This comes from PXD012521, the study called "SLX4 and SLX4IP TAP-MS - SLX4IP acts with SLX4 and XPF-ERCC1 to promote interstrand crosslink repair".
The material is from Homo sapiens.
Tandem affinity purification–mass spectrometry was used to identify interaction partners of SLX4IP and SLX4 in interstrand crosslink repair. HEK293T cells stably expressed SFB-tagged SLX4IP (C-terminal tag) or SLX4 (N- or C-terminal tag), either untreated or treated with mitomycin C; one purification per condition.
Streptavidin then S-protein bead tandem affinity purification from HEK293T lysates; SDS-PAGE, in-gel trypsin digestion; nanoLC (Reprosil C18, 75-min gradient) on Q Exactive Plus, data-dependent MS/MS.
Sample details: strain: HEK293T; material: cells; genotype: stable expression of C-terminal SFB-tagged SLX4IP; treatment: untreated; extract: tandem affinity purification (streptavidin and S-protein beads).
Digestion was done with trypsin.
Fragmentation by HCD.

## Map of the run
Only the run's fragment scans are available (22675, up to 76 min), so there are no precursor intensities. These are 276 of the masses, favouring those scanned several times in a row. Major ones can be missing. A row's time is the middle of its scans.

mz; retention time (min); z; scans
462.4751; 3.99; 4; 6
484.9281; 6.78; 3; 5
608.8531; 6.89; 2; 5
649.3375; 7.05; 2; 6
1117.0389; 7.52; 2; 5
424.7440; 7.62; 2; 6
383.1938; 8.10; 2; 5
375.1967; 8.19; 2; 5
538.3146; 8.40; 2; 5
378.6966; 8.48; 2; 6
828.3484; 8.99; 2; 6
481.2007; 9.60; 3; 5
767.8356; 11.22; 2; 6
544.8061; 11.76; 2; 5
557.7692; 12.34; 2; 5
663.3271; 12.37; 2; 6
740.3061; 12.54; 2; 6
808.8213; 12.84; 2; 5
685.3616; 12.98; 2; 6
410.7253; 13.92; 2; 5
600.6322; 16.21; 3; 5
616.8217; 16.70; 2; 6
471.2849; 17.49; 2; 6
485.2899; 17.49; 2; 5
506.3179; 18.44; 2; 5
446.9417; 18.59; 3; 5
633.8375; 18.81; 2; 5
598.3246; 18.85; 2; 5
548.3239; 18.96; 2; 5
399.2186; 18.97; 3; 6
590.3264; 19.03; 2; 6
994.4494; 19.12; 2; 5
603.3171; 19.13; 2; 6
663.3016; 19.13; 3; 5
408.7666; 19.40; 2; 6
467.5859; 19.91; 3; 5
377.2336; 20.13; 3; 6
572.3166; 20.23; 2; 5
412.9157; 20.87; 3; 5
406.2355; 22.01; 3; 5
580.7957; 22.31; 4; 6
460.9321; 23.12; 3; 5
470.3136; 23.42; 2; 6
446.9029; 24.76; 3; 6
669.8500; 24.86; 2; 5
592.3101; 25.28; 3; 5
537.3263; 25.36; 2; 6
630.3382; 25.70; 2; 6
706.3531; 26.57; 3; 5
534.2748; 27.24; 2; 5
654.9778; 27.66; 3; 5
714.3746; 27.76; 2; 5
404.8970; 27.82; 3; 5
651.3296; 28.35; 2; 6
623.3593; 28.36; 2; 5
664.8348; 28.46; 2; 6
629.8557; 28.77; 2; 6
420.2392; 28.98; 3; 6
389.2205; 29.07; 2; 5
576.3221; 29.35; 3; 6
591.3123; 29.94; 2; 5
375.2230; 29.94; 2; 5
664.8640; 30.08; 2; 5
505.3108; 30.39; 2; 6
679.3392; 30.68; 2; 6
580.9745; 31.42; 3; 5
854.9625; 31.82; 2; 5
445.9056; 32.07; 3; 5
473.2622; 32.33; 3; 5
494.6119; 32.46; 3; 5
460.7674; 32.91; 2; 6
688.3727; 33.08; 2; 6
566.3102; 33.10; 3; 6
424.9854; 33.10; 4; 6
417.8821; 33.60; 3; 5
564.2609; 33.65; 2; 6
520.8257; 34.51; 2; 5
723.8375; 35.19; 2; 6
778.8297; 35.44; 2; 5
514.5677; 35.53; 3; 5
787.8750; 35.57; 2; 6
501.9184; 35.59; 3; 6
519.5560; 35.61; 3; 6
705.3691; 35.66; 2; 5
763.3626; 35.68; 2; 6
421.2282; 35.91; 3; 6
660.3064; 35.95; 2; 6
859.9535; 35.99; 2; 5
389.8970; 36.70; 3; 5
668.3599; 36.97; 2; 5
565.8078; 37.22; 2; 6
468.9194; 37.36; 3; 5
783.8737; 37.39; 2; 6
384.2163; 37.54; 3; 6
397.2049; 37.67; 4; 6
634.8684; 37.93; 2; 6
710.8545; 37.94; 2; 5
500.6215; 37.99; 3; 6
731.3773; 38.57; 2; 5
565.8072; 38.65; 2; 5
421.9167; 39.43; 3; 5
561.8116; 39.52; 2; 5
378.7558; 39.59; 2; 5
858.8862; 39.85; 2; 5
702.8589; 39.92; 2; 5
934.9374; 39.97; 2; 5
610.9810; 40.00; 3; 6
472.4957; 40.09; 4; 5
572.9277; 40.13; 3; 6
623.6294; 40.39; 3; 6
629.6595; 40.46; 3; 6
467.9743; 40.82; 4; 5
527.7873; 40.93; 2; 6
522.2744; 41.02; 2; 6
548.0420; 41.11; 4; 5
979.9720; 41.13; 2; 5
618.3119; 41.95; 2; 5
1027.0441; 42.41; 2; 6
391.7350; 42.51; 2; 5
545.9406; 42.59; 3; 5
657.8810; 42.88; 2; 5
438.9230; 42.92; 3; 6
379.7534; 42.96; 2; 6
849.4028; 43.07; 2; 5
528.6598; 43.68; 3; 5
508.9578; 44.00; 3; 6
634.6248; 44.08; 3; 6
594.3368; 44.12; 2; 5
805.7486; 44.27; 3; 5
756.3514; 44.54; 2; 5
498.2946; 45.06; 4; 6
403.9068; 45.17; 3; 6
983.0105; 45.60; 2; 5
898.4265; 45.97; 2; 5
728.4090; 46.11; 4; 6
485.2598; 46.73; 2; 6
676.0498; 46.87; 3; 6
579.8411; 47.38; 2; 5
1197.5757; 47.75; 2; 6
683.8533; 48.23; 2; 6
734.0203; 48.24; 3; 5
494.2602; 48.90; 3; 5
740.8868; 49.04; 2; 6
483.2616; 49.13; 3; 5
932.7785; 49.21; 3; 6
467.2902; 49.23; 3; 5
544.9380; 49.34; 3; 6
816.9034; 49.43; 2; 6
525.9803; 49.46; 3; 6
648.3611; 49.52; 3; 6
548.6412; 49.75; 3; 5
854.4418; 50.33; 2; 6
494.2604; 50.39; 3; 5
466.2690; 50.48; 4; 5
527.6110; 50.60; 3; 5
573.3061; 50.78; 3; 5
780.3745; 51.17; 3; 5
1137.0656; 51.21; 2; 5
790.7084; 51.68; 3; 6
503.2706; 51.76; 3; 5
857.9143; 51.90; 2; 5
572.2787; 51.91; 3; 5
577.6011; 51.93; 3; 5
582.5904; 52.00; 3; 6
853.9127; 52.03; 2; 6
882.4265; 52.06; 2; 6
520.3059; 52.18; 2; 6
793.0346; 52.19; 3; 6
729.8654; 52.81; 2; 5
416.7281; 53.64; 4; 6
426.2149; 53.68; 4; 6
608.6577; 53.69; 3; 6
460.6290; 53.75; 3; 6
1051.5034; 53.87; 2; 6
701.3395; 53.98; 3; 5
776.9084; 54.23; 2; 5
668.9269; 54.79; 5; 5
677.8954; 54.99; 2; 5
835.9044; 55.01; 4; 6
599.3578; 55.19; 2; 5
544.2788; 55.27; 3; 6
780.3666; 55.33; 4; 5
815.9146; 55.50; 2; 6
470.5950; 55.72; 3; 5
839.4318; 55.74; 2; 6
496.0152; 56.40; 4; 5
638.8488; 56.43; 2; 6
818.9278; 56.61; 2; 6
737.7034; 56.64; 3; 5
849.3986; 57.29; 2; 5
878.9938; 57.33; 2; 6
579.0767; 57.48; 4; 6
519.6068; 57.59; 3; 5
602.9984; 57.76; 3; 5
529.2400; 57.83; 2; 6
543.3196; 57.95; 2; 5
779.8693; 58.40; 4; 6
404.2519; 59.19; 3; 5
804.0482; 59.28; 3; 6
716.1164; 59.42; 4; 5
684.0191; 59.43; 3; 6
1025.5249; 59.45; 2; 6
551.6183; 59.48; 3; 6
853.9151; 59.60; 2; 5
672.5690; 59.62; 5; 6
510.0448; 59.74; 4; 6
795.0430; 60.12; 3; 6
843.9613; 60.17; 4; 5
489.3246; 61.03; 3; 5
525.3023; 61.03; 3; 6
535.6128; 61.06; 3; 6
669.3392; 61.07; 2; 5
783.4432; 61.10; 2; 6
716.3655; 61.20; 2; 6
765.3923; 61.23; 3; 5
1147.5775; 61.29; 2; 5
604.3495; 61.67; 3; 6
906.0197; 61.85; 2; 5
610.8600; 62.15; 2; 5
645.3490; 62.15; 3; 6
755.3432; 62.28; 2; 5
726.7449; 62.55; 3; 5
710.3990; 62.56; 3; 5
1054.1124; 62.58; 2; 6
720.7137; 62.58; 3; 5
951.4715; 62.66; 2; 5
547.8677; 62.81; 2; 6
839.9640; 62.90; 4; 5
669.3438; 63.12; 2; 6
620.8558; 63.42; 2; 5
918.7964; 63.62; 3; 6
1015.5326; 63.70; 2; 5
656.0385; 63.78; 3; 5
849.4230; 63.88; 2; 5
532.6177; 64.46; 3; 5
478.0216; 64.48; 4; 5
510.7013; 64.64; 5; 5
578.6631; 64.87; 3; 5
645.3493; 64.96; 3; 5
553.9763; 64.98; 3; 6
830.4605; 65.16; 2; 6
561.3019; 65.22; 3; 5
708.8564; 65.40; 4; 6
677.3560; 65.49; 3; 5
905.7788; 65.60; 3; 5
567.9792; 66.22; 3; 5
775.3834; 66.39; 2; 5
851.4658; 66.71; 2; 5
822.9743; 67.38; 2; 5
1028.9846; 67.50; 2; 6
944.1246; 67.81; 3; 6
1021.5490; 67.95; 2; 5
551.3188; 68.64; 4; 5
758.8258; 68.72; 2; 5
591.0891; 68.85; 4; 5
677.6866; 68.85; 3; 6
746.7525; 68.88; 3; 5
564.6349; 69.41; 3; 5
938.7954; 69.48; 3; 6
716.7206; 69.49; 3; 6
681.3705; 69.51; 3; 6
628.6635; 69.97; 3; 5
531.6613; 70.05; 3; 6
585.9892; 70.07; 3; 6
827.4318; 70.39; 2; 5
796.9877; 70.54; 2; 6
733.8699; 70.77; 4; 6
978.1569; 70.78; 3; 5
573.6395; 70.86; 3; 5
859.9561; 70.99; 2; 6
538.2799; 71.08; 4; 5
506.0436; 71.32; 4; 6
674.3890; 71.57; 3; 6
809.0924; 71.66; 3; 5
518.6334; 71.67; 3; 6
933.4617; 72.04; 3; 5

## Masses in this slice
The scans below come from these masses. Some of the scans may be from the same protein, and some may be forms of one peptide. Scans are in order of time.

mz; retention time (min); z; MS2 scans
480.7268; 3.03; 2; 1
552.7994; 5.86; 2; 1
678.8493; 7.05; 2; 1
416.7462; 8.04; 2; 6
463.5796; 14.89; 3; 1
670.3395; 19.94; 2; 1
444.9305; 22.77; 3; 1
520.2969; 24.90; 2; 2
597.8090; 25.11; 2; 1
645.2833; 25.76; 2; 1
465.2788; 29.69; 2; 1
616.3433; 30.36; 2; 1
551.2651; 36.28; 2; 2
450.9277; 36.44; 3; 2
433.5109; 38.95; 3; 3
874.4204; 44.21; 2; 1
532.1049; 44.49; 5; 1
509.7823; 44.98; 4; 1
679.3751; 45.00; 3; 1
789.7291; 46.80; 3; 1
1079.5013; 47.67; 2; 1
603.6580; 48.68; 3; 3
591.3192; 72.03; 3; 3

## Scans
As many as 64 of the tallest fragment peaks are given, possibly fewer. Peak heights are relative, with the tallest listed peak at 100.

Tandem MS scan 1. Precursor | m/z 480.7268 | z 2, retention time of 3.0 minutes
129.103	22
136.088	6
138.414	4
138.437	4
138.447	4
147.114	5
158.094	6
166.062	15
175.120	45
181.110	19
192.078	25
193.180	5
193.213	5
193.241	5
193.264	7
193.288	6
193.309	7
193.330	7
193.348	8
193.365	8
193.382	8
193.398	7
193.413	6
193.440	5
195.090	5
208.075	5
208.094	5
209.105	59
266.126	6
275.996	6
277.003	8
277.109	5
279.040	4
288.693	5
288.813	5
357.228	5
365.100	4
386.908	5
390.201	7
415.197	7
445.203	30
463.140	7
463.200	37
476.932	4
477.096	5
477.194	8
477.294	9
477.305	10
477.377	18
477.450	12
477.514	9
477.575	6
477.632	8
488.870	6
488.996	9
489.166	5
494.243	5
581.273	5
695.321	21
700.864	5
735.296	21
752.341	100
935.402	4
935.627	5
Fragment ions: 175.120 is y1+ +R; 494.243 is y4+ +GM[Dioxidation]V; 581.273 is y5+ +S; 695.321 is y6+ +N; 752.341 is y7+ +G; 445.203 is y8++ +H; 209.105 is b2+ +AH; 266.126 is b3+ +G; 158.094 is y1-NH3+; 181.110 is a2+; 195.090 is internal HG
Putative IDs:
* AHGNSGM[Dioxidation]VR | 0.85
From: Large ribosomal subunit protein eL33 (RPL35A, P18077)

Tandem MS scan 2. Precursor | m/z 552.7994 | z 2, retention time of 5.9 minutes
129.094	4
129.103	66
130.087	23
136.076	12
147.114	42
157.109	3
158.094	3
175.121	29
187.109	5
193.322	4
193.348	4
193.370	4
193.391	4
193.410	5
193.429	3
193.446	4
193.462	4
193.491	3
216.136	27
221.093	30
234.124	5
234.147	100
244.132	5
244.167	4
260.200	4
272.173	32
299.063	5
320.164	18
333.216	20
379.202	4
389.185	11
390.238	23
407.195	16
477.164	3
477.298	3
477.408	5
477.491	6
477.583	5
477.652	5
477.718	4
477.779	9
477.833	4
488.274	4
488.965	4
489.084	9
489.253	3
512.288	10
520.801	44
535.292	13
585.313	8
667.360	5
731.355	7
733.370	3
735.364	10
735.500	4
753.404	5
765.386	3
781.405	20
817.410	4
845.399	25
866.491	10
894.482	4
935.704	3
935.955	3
Fragment ions: 147.114 is y1+ +K; 260.200 is y2+ +I; 488.274 is b4+; 731.355 is b6+ +EN; 845.399 is b7+ +N; 129.103 is y1-H2O+; 130.087 is y1-NH3+; 667.360 is b6-CH4SO+; 781.405 is b7-CH4SO+; 894.482 is b8-CH4SO+; 817.410 is a7+; 520.801 is precursor-CH4SO++
Putative IDs:
* RLAM[Oxidation]ENNIK | 0.90
From: Lipoamide acyltransferase component of branched-chain alpha-keto acid dehydrogenase complex, mitochondrial (DBT, P11182)

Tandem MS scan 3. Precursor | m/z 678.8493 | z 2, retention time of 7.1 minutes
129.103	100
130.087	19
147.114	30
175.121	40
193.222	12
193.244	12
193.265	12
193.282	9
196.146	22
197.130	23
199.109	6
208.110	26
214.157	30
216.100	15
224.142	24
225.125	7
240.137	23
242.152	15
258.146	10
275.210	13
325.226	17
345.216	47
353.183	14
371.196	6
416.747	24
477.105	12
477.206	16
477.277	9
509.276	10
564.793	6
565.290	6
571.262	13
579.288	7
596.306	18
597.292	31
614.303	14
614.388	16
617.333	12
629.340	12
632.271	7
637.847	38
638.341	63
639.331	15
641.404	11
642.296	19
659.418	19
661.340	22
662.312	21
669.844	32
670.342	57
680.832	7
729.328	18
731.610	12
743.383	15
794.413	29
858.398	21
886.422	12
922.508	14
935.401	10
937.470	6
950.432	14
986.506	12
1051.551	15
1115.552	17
Fragment ions: 147.114 is y1+ +K; 275.210 is y2+ +K; 509.276 is y4+ +SM[Oxidation]; 596.306 is y5+ +S; 743.383 is y6+ +F; 986.506 is y8+ +KD; 1115.552 is y9+ +E; 242.152 is b2+ +QL; 371.196 is b3+ +E; 129.103 is y1-H2O+; 130.087 is y1-NH3+; 579.288 is y5-NH3+; 794.413 is y7-CH4SO+; 922.508 is y8-CH4SO+; 1051.551 is y9-CH4SO+; 224.142 is b2-H2O+; 225.125 is b2-NH3+; 353.183 is b3-H2O+; 597.292 is b5-NH3+; 214.157 is a2+; 669.844 is precursor-H2O++; 670.342 is precursor-NH3++
Putative IDs:
* QLEKDFSSM[Oxidation]KK | 0.99
From: Large ribosomal subunit protein uL3 (RPL3, P39023)

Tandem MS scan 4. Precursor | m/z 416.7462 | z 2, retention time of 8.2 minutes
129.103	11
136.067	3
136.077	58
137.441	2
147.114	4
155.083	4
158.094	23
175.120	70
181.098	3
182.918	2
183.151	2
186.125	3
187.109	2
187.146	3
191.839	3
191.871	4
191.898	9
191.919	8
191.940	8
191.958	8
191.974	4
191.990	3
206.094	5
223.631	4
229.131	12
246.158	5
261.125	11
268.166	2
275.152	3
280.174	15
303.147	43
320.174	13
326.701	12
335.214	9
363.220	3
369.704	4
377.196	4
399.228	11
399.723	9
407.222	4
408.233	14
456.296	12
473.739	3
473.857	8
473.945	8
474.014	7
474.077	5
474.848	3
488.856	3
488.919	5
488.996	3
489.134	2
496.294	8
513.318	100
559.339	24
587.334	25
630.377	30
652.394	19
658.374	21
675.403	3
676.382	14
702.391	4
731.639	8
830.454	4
Fragment ions: -
Putative IDs: unknown

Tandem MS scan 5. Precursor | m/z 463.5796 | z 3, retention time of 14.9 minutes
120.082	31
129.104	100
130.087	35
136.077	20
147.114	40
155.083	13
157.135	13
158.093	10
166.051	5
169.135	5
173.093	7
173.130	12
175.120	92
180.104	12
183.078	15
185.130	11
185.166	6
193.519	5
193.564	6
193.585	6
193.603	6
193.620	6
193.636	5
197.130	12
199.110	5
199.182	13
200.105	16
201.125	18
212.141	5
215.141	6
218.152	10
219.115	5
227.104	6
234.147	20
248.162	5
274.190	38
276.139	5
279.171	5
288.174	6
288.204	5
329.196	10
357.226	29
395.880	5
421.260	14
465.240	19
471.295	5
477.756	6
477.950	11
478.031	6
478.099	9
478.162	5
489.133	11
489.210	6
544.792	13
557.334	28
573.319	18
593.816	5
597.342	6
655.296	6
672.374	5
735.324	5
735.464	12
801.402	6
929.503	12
Fragment ions: 147.114 is y1+ +K; 218.152 is y2+ +A; 557.334 is y5+ +PEL; 279.171 is y5++; 801.402 is y7+ +ED; 929.503 is y8+ +K; 200.105 is b2+ +AQ; 129.104 is y1-H2O+; 130.087 is y1-NH3+; 201.125 is y2-NH3+; 183.078 is b2-NH3+
Putative IDs:
* AQLM[Oxidation]KEDPELAK | 0.99
From: E3 ubiquitin-protein ligase TRIP12 (TRIP12, Q14669)

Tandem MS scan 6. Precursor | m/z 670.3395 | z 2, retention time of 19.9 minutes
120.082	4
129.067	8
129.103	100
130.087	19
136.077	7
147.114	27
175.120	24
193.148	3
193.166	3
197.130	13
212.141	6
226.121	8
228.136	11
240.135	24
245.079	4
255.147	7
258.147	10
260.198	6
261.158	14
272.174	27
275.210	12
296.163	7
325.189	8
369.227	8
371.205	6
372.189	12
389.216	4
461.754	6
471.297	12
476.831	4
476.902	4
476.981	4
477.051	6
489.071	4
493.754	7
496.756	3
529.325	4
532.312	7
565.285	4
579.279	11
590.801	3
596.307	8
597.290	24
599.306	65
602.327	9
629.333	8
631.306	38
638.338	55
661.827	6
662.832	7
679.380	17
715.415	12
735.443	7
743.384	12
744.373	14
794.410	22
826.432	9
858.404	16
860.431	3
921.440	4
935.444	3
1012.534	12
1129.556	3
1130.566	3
Compared with scan 3, this peptide measures about 17.02 Da lighter. Recurring here: that scan's y1+, y2+, y5+ and y6+.
Fragment ions: 147.114 is y1+ +K; 275.210 is y2+ +K; 596.307 is y5+ +SSM[Oxidation]; 743.384 is y6+ +F; 372.189 is y6++; 858.404 is y7+ +D; 493.754 is y8++ +K; 597.290 is b5+; 129.103 is y1-H2O+; 130.087 is y1-NH3+; 532.312 is y5-CH4SO+; 679.380 is y6-CH4SO+; 794.410 is y7-CH4SO+; 461.754 is y8-CH4SO++; 579.279 is b5-H2O+; 1129.556 is b10-CH4SO+; 197.130 is a2+; 638.338 is precursor-CH4SO++; 661.827 is precursor-NH3++; 120.082 is Imm-F; 1130.566 is b10-CH4SO+ 13C
Putative IDs:
* [Gln->pyro-Glu]-QLEKDFSSM[Oxidation]KK | 0.99
From: Large ribosomal subunit protein uL3 (RPL3, P39023)

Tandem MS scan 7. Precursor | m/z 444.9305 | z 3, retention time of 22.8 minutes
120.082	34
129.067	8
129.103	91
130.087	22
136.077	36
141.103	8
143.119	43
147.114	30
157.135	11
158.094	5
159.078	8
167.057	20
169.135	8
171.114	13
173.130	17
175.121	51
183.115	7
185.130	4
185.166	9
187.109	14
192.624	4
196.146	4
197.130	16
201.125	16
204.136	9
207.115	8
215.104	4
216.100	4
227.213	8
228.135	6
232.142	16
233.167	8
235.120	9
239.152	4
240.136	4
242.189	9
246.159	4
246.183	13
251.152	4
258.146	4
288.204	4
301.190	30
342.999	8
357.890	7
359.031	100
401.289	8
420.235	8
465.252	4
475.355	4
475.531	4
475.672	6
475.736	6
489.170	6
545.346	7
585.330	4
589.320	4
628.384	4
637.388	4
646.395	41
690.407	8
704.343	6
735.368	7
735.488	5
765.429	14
Fragment ions: -
Putative IDs: not identified

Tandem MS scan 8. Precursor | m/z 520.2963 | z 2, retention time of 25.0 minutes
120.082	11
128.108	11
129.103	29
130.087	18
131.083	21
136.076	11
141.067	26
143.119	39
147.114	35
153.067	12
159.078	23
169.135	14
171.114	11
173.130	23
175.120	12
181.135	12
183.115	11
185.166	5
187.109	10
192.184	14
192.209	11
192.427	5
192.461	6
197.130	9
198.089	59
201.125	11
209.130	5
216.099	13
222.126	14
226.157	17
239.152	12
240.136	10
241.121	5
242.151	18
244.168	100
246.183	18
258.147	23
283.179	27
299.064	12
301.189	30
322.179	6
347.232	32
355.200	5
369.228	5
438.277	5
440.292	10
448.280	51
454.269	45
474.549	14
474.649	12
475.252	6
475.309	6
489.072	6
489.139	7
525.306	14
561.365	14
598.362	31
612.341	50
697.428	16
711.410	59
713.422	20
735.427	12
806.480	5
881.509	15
Fragment ions: 147.114 is y1+ +K; 244.168 is y2+ +P; 258.147 is b2+ +KE; 355.200 is b3+ +P; 242.151 is b4++ +K; 612.341 is b5+ +E; 129.103 is y1-H2O+; 130.087 is y1-NH3+; 226.157 is y2-H2O+; 240.136 is b2-H2O+; 241.121 is b2-NH3+
Putative IDs:
* KEPKEPSPK | 0.80
From: MYND-type zinc finger-containing chromatin reader ZMYND8 (ZMYND8, Q9ULU4), if the peptide is right

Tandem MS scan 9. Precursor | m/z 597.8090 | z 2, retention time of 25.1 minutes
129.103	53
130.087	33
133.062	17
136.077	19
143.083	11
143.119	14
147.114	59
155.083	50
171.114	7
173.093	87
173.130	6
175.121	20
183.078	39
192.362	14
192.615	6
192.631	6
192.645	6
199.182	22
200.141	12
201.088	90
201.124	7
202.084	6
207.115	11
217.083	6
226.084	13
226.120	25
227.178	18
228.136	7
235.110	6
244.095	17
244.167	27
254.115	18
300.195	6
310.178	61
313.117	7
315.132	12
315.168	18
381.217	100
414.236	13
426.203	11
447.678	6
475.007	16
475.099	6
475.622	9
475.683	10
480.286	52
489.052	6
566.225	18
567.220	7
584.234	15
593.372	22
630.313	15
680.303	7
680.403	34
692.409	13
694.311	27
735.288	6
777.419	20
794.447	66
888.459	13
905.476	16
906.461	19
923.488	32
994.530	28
Fragment ions: 147.114 is y1+ +K; 310.178 is y2+ +Y; 381.217 is y3+ +A; 480.286 is y4+ +V; 593.372 is y5+ +L; 680.403 is y6+ +S; 794.447 is y7+ +N; 923.488 is y8+ +E; 994.530 is y9+ +A; 201.088 is b2+ +EA; 129.103 is y1-H2O+; 130.087 is y1-NH3+; 777.419 is y7-NH3+; 905.476 is y8-H2O+; 906.461 is y8-NH3+; 183.078 is b2-H2O+; 254.115 is b3-H2O+; 584.234 is b6-H2O+; 173.093 is a2+; 143.083 is internal AA; 143.119 is internal VA-CO; 171.114 is internal VA; 173.130 is internal SL-CO; 201.124 is internal SL; 202.084 is internal NS; 207.115 is internal AY-CO; 226.084 is internal EN-H2O; 235.110 is internal AY; 244.095 is internal EN; 300.195 is internal SLV; 315.132 is internal AEN; 315.168 is internal NSL; 414.236 is internal NSLV; 136.077 is Imm-Y
Putative IDs:
* EAAENSLVAYK | 0.99
From: 14-3-3 protein epsilon (YWHAE, P62258)

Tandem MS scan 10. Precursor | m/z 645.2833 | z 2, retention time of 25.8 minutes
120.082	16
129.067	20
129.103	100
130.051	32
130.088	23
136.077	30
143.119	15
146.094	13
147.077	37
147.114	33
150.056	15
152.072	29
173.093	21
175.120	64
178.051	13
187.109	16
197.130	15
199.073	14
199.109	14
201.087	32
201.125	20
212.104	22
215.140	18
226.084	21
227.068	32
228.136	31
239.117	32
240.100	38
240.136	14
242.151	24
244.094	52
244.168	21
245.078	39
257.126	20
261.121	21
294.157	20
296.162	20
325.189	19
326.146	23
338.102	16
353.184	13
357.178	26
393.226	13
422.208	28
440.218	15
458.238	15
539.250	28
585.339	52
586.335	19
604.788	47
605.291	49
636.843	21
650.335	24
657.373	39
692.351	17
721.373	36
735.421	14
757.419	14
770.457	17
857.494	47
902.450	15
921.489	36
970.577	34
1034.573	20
Fragment ions: 147.077 is y1+ +Q; 261.121 is y2+ +N; 201.087 is b2+ +EA; 129.067 is y1-H2O+; 130.051 is y1-NH3+; 244.094 is y2-NH3+; 296.162 is b3-H2O+; 539.250 is b5-H2O+; 173.093 is a2+
Putative IDs:
* EALQDVEDENQ | 0.45
From: 14-3-3 protein epsilon (YWHAE, P62258), if the peptide is right

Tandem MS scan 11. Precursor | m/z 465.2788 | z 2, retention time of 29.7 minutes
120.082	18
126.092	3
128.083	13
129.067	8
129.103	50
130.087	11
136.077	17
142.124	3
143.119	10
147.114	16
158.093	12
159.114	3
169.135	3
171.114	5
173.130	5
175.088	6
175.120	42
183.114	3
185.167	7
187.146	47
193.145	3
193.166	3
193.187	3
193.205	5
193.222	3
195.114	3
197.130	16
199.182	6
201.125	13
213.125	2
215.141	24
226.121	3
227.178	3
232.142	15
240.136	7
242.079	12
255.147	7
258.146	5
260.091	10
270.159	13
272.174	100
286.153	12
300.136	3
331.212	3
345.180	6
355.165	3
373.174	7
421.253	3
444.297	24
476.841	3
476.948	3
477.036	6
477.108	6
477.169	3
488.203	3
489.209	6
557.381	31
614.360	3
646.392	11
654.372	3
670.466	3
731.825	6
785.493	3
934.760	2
Fragment ions: 175.120 is y1+ +R; 232.142 is y2+ +G; 331.212 is y3+ +V; 444.297 is y4+ +I; 557.381 is y5+ +I; 670.466 is y6+ +I; 785.493 is y7+ +D; 260.091 is b3+ +GSD; 373.174 is b4+ +I; 158.093 is y1-NH3+; 242.079 is b3-H2O+; 355.165 is b4-H2O+; 345.180 is a4+
Putative IDs:
* GSDIIIVGR | 0.99
From: Uridine 5'-monophosphate synthase (UMPS, P11172)

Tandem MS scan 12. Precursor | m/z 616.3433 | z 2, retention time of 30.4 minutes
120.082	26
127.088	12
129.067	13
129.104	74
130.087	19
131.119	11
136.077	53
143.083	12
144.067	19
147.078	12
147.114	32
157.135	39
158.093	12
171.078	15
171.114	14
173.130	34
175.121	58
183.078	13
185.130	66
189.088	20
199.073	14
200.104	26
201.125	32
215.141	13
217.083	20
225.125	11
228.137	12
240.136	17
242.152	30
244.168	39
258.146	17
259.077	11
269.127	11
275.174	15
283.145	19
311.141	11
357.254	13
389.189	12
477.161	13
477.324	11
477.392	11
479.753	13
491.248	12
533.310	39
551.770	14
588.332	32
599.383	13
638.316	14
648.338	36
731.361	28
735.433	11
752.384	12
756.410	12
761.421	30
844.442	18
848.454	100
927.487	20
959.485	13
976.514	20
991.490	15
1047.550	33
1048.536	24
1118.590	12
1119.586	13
Fragment ions: 175.121 is y1+ +R; 533.310 is y5+; 648.338 is y6+ +D; 761.421 is y7+ +L; 848.454 is y8+ +S; 976.514 is y9+ +Q; 1047.550 is y10+ +A; 1118.590 is y11+ +A; 185.130 is b2+ +LA; 158.093 is y1-NH3+; 959.485 is y9-NH3+; 479.753 is y9-H2O++; 157.135 is a2+; 240.136 is internal SGL-H2O; 258.146 is internal SGL; 1119.586 is y11+ 13C
Putative IDs:
* LAAQSLDTSGLR | 0.99
From: Major centromere autoantigen B (CENPB, P07199)

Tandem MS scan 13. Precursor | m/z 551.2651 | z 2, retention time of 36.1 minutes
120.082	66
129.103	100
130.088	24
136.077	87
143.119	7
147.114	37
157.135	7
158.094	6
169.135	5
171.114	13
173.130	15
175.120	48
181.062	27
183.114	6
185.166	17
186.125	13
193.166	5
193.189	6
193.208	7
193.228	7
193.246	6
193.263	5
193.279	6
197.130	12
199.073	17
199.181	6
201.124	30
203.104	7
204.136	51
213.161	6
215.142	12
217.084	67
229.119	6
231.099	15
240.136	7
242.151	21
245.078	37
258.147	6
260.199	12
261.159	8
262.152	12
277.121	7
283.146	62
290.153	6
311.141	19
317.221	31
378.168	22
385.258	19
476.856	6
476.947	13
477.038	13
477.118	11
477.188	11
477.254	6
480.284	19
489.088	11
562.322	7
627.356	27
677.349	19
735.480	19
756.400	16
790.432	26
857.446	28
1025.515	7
Fragment ions: 147.114 is y1+ +K; 204.136 is y2+ +G; 317.221 is y3+ +L; 480.284 is y4+ +Y; 627.356 is y5+ +F; 756.400 is y6+ +E; 857.446 is y7+ +T; 245.078 is b2+ +DE; 129.103 is y1-H2O+; 130.088 is y1-NH3+; 186.125 is y2-H2O+; 217.084 is a2+; 378.168 is internal TEF; 120.082 is Imm-F; 136.077 is Imm-Y
Putative IDs:
* DETEFYLGK | 0.99
From: Large ribosomal subunit protein eL33 (RPL35A, P18077)

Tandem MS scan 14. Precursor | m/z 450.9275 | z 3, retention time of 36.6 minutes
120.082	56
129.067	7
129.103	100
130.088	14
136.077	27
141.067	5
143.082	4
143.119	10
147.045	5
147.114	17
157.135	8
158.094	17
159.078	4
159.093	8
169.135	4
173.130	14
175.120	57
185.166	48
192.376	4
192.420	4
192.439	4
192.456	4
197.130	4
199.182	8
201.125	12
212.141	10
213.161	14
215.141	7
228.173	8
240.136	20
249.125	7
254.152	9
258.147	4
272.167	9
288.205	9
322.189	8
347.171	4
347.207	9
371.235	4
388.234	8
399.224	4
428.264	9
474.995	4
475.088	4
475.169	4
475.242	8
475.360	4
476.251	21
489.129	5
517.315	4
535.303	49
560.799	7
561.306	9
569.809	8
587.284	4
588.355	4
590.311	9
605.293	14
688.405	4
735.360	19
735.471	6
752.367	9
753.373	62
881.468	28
Fragment ions: 175.120 is y1+ +R; 388.234 is y3+ +NV; 535.303 is y4+ +F; 753.373 is y5+ +W[Dioxidation]; 881.468 is y6+ +K; 569.809 is y9++ +GTV; 213.161 is b2+ +VL; 371.235 is b4+ +GT; 158.094 is y1-NH3+; 560.799 is y9-H2O++; 185.166 is a2+; 141.067 is internal GT-H2O; 159.078 is internal GT; 173.130 is internal TV-CO; 201.125 is internal TV; 228.173 is internal VK; 240.136 is internal GTV-H2O; 258.147 is internal GTV; 120.082 is Imm-F; 159.093 is Imm-W; 561.306 is y9-H2O++ 13C
Putative IDs:
* VLGTVKW[Dioxidation]FNVR | 0.90
From: Y-box-binding protein 1 (YBX1, P67809) (or a close relative)

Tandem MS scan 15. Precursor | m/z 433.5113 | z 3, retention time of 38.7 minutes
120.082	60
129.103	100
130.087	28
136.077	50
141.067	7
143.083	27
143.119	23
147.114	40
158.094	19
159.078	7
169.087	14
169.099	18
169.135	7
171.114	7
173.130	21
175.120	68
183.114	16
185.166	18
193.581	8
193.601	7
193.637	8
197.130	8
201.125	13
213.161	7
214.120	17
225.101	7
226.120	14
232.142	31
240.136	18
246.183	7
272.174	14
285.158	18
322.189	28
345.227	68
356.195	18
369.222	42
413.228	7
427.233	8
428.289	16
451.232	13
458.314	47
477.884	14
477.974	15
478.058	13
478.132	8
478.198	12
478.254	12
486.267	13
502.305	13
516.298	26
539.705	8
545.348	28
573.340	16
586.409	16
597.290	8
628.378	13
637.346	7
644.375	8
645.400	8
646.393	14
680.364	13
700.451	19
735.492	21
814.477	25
Fragment ions: -
Putative IDs: unknown

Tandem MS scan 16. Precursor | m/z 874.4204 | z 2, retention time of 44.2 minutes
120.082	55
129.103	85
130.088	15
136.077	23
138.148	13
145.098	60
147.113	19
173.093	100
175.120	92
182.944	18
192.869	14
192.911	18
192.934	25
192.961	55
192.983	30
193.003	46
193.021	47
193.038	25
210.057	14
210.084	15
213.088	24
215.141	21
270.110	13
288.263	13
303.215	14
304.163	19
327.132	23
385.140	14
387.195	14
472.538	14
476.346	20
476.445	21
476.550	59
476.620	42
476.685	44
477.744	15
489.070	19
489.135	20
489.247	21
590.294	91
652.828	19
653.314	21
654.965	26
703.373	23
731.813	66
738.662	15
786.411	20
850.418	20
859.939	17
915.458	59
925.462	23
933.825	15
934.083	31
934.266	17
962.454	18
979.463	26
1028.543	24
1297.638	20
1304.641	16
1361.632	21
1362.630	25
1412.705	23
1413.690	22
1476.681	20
Fragment ions: 175.120 is y1+ +R; 304.163 is y2+ +E; 489.247 is y4+ +GQ; 590.294 is y5+ +T; 703.373 is y6+ +L; 850.418 is y7+ +M[Oxidation]; 979.463 is y8+ +E; 1304.641 is y11+ +PDL; 1361.632 is y12+ +G; 1476.681 is y13+ +D; 173.093 is b2+ +TA; 387.195 is b4+ +VD; 915.458 is y8-CH4SO+; 1028.543 is y9-CH4SO+; 145.098 is a2+; 270.110 is internal DGP; 385.140 is internal DGPD; 1362.630 is y12+ 13C
Putative IDs:
* TAVDGPDLEM[Oxidation]LTGQER | 0.99
From: Peptidyl-prolyl cis-trans isomerase FKBP8 (FKBP8, Q14318)

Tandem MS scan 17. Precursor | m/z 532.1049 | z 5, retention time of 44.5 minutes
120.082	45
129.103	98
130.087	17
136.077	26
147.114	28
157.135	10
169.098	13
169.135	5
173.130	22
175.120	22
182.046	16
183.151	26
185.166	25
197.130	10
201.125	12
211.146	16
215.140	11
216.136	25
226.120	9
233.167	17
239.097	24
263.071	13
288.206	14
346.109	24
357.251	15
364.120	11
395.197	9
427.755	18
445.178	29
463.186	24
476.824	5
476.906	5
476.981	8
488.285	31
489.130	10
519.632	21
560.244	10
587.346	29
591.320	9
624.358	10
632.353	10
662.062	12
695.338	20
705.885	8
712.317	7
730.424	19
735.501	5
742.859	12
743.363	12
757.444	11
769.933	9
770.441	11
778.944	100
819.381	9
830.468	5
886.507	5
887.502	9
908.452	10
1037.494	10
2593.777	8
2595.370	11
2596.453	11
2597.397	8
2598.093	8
Fragment ions: 147.114 is y1+ +K; 357.251 is y3+ +PI; 587.346 is y5+ +TE; 830.468 is y7+ +DK; 632.353 is y11++; 730.424 is y13++ +PV; 778.944 is y14++ +P; 519.632 is y14+++; 886.507 is y16++ +SK; 624.358 is y17+++ +V; 662.062 is y18+++ +L; 263.071 is b2+ +DM[Oxidation]; 364.120 is b3+ +T; 463.186 is b4+ +V; 560.244 is b5+ +P; 129.103 is y1-H2O+; 130.087 is y1-NH3+; 769.933 is y14-H2O++; 770.441 is y14-NH3++; 346.109 is b3-H2O+; 445.178 is b4-H2O+; 120.082 is Imm-F
Putative IDs:
* DM[Oxidation]TVPILVSKPPVFTGKDKTEPIK | 0.99
From: Lipoamide acyltransferase component of branched-chain alpha-keto acid dehydrogenase complex, mitochondrial (DBT, P11182)

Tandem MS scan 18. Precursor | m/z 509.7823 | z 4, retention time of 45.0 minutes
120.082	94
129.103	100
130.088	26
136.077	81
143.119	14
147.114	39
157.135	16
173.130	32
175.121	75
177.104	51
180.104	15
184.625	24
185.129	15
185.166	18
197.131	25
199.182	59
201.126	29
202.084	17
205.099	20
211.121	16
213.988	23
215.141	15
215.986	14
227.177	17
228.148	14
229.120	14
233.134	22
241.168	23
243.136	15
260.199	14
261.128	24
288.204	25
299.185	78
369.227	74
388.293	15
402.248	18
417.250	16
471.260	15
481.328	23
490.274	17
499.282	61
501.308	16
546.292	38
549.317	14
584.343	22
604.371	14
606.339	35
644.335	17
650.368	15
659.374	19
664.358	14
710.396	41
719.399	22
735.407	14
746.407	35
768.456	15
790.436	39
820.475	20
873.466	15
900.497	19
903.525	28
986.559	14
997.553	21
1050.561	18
Fragment ions: 147.114 is y1+ +K; 260.199 is y2+ +I; 388.293 is y3+ +K; 604.371 is y5+ +TD; 719.399 is y6+ +D; 790.436 is y7+ +A; 903.525 is y8+ +L; 1050.561 is y9+ +M[Oxidation]; 228.148 is b2+ +AR; 299.185 is b3+ +A; 710.396 is b7+; 873.466 is b8+ +Y; 129.103 is y1-H2O+; 130.088 is y1-NH3+; 986.559 is y9-CH4SO+; 211.121 is b2-NH3+; 136.077 is Imm-Y
Putative IDs:
* ARAPISNYIM[Oxidation]LADTDKIK | 0.99
From: Endoribonuclease Dicer (DICER1, Q9UPY3)

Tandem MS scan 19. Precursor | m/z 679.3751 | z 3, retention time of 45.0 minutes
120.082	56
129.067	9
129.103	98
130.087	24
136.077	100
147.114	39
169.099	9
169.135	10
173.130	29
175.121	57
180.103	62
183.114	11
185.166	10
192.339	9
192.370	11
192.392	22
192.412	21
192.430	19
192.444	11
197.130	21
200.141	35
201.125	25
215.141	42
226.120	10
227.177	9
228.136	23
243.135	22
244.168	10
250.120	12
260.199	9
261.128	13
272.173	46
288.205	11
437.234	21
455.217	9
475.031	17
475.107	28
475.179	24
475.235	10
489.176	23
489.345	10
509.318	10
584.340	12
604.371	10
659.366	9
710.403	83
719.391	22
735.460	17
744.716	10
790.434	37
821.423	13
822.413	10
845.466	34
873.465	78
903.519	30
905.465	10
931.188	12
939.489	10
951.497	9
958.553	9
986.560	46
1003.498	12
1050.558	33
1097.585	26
Same neutral mass as scan 18, in a different charge state and at about the same time. Shared peaks include that scan's b8+, y1+, y2+, y5+, y6+, y7+, y8+ and y9+.
Fragment ions: 147.114 is y1+ +K; 260.199 is y2+ +I; 604.371 is y5+ +TDK; 719.391 is y6+ +D; 790.434 is y7+ +A; 903.519 is y8+ +L; 1050.558 is y9+ +M[Oxidation]; 509.318 is b5+; 710.403 is b7+ +SN; 873.465 is b8+ +Y; 437.234 is b8++; 986.560 is b9+ +I; 659.366 is b12++ +M[Oxidation]LA; 129.103 is y1-H2O+; 130.087 is y1-NH3+; 845.466 is a8+; 958.553 is a9+; 136.077 is Imm-Y
Putative IDs:
* ARAPISNYIM[Oxidation]LADTDKIK | 0.99
From: Endoribonuclease Dicer (DICER1, Q9UPY3)

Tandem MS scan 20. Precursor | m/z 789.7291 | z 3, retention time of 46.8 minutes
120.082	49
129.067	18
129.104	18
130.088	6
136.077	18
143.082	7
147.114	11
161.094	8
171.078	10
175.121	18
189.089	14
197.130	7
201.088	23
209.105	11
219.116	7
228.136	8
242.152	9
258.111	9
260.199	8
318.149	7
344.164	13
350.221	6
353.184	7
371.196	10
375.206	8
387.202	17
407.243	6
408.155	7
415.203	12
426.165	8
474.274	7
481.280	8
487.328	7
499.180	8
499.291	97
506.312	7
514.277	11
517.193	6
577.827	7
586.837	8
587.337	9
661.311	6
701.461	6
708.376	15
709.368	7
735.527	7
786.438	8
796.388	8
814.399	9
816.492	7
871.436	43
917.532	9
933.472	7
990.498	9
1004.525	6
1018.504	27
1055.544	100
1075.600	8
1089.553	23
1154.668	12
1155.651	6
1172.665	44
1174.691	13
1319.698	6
Fragment ions: 147.114 is y1+ +K; 260.199 is y2+ +L; 487.328 is y4+ +QV; 701.461 is y6+ +TI; 816.492 is y7+ +D; 917.532 is y8+ +T; 1075.600 is y10+ +GT; 1172.665 is y11+ +P; 586.837 is y11++; 1319.698 is y12+ +M[Oxidation]; 189.089 is b2+ +ST; 129.104 is y1-H2O+; 130.088 is y1-NH3+; 577.827 is y11-H2O++; 171.078 is b2-H2O+; 258.111 is b3-H2O+; 517.193 is b6-H2O+; 161.094 is a2+; 587.337 is y11++ 13C
Putative IDs:
* STSDGSPVM[Oxidation]AVM[Oxidation]PGTTDTIQVLK | 0.90
From: Endoribonuclease Dicer (DICER1, Q9UPY3)

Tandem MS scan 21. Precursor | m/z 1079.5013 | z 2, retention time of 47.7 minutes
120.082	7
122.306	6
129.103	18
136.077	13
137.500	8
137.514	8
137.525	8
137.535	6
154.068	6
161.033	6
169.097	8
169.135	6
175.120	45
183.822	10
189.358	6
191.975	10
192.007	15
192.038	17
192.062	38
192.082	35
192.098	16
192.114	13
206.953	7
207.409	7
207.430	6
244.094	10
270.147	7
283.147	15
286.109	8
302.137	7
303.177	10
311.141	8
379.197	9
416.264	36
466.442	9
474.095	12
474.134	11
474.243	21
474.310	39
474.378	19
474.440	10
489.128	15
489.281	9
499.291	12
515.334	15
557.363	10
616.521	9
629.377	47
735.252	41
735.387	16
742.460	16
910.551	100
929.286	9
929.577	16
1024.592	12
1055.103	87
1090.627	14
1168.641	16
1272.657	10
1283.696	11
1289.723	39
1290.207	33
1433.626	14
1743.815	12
Fragment ions: 175.120 is y1+ +R; 303.177 is y2+ +Q; 416.264 is y3+ +L; 515.334 is y4+ +V; 629.377 is y5+ +N; 742.460 is y6+ +L; 910.551 is y8+ +PA; 1024.592 is y9+ +N; 1168.641 is y11+ +GS; 1283.696 is y12+ +D; 311.141 is b2+ +YF; 1743.815 is y16-NH3+; 283.147 is a2+; 120.082 is Imm-F; 136.077 is Imm-Y
Putative IDs:
* YFSSENM[Oxidation]DGSNPALNVLQR | 0.99
From: E3 ubiquitin-protein ligase TRIP12 (TRIP12, Q14669)

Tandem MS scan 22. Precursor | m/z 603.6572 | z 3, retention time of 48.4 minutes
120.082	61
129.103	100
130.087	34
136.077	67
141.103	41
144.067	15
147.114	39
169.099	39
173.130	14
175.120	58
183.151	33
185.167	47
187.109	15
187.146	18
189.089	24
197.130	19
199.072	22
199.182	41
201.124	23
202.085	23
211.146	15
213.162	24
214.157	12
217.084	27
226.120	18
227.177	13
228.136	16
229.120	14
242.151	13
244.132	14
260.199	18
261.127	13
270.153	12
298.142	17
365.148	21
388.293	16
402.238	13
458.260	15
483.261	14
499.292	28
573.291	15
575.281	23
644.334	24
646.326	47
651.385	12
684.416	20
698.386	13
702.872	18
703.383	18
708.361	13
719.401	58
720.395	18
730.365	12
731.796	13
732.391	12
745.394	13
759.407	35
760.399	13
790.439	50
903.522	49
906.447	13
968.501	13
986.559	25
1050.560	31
Relative to scan 18, the neutral mass is about 227.15 Da lighter. Shared peaks include scan 18's y1+, y2+, y3+, y6+, y7+, y8+ and y9+. Shifted by that mass: scan 18's b8+ to 646.326 (b6+ here).
Fragment ions: 147.114 is y1+ +K; 260.199 is y2+ +I; 388.293 is y3+ +K; 719.401 is y6+ +DTD; 790.439 is y7+ +A; 903.522 is y8+ +L; 1050.560 is y9+ +M[Oxidation]; 169.099 is b2+ +AP; 483.261 is b5+ +ISN; 646.326 is b6+ +Y; 759.407 is b7+ +I; 906.447 is b8+ +M[Oxidation]; 129.103 is y1-H2O+; 130.087 is y1-NH3+; 986.559 is y9-CH4SO+; 141.103 is a2+; 365.148 is internal SNY; 136.077 is Imm-Y
Putative IDs:
* APISNYIM[Oxidation]LADTDKIK | 0.99
From: Endoribonuclease Dicer (DICER1, Q9UPY3)

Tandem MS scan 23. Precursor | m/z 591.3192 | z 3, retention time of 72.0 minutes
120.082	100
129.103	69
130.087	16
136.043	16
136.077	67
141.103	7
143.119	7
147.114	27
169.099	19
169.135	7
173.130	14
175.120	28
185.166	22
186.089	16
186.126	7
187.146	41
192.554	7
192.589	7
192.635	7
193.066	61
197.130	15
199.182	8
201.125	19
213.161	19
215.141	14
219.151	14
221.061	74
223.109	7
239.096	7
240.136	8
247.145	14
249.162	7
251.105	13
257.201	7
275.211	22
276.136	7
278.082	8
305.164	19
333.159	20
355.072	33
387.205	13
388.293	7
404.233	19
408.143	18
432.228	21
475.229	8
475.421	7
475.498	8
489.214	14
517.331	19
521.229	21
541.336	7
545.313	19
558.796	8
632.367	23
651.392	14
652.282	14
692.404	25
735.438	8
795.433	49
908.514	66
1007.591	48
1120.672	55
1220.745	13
Fragment ions: 147.114 is y1+ +K; 275.211 is y2+ +K; 388.293 is y3+ +I; 517.331 is y4+ +E; 632.367 is y5+ +D; 795.433 is y6+ +Y; 908.514 is y7+ +L; 1007.591 is y8+ +V; 1120.672 is y9+ +L; 221.061 is b2+ +GM[Dioxidation]; 278.082 is b3+ +G; 652.282 is b7+; 129.103 is y1-H2O+; 130.087 is y1-NH3+; 257.201 is y2-H2O+; 193.066 is a2+; 185.166 is internal VL-CO; 186.089 is internal GGA; 213.161 is internal VL; 219.151 is internal FV-CO; 247.145 is internal FV; 276.136 is internal GAF; 333.159 is internal GGAF; 408.143 is internal YDE; 521.229 is internal LYDE; 120.082 is Imm-F; 136.077 is Imm-Y
Putative IDs:
* GM[Dioxidation]GGAFVLVLYDEIKK | 0.45
* GM[Dioxidation]GGAFVLVLYDELKK | 0.45
I/L variants: identical fragment masses.
From: ADP/ATP translocase 2 (SLC25A5, P05141) (or a close relative)

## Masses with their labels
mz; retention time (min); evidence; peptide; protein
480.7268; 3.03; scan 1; AHGNSGM[Dioxidation]VR; RPL35A
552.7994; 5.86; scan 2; RLAM[Oxidation]ENNIK; DBT
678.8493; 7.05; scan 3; QLEKDFSSM[Oxidation]KK; RPL3
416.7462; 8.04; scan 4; not assigned; -
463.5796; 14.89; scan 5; AQLM[Oxidation]KEDPELAK; TRIP12
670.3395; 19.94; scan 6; [Gln->pyro-Glu]-QLEKDFSSM[Oxidation]KK; RPL3
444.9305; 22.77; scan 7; not assigned; -
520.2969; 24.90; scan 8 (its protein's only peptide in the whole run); KEPKEPSPK (uncertain); ZMYND8, if the peptide is right (rests on one peptide)
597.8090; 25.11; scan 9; EAAENSLVAYK; YWHAE
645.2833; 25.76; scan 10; EALQDVEDENQ (only a guess); YWHAE, if the peptide is right
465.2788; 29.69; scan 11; GSDIIIVGR; UMPS
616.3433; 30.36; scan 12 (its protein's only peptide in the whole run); LAAQSLDTSGLR; CENPB (rests on one peptide)
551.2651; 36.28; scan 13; DETEFYLGK; RPL35A
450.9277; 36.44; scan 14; VLGTVKW[Dioxidation]FNVR; YBX1 (or a close relative)
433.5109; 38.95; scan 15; not assigned; -
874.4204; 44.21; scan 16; TAVDGPDLEM[Oxidation]LTGQER; FKBP8
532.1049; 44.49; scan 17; DM[Oxidation]TVPILVSKPPVFTGKDKTEPIK; DBT
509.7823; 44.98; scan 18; ARAPISNYIM[Oxidation]LADTDKIK; DICER1
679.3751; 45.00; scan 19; ARAPISNYIM[Oxidation]LADTDKIK; DICER1
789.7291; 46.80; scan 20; STSDGSPVM[Oxidation]AVM[Oxidation]PGTTDTIQVLK; DICER1
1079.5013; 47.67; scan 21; YFSSENM[Oxidation]DGSNPALNVLQR; TRIP12
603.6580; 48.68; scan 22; APISNYIM[Oxidation]LADTDKIK; DICER1
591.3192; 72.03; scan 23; GM[Dioxidation]GGAFVLVLYDEIKK (I or L uncertain); SLC25A5 (or a close relative)

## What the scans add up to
- Scans 1 and 13: 2 peptides of Large ribosomal subunit protein eL33 (RPL35A, P18077). These scans cover residues 37-45 and 77-85 of its 110 residues.
- Scans 2 and 17: 2 peptides of Lipoamide acyltransferase component of branched-chain alpha-keto acid dehydrogenase complex, mitochondrial (DBT, P11182). These scans cover residues 179-187 and 234-257 of its 482 residues.
- Scans 5 and 21: 2 peptides of E3 ubiquitin-protein ligase TRIP12 (TRIP12, Q14669). These scans cover residues 821-832 and 1104-1122 of its 1992 residues.
- Scans 18, 19, 20 and 22: 3 peptides of Endoribonuclease Dicer (DICER1, Q9UPY3). These scans cover residues 553-570 and 1250-1272 of its 1922 residues.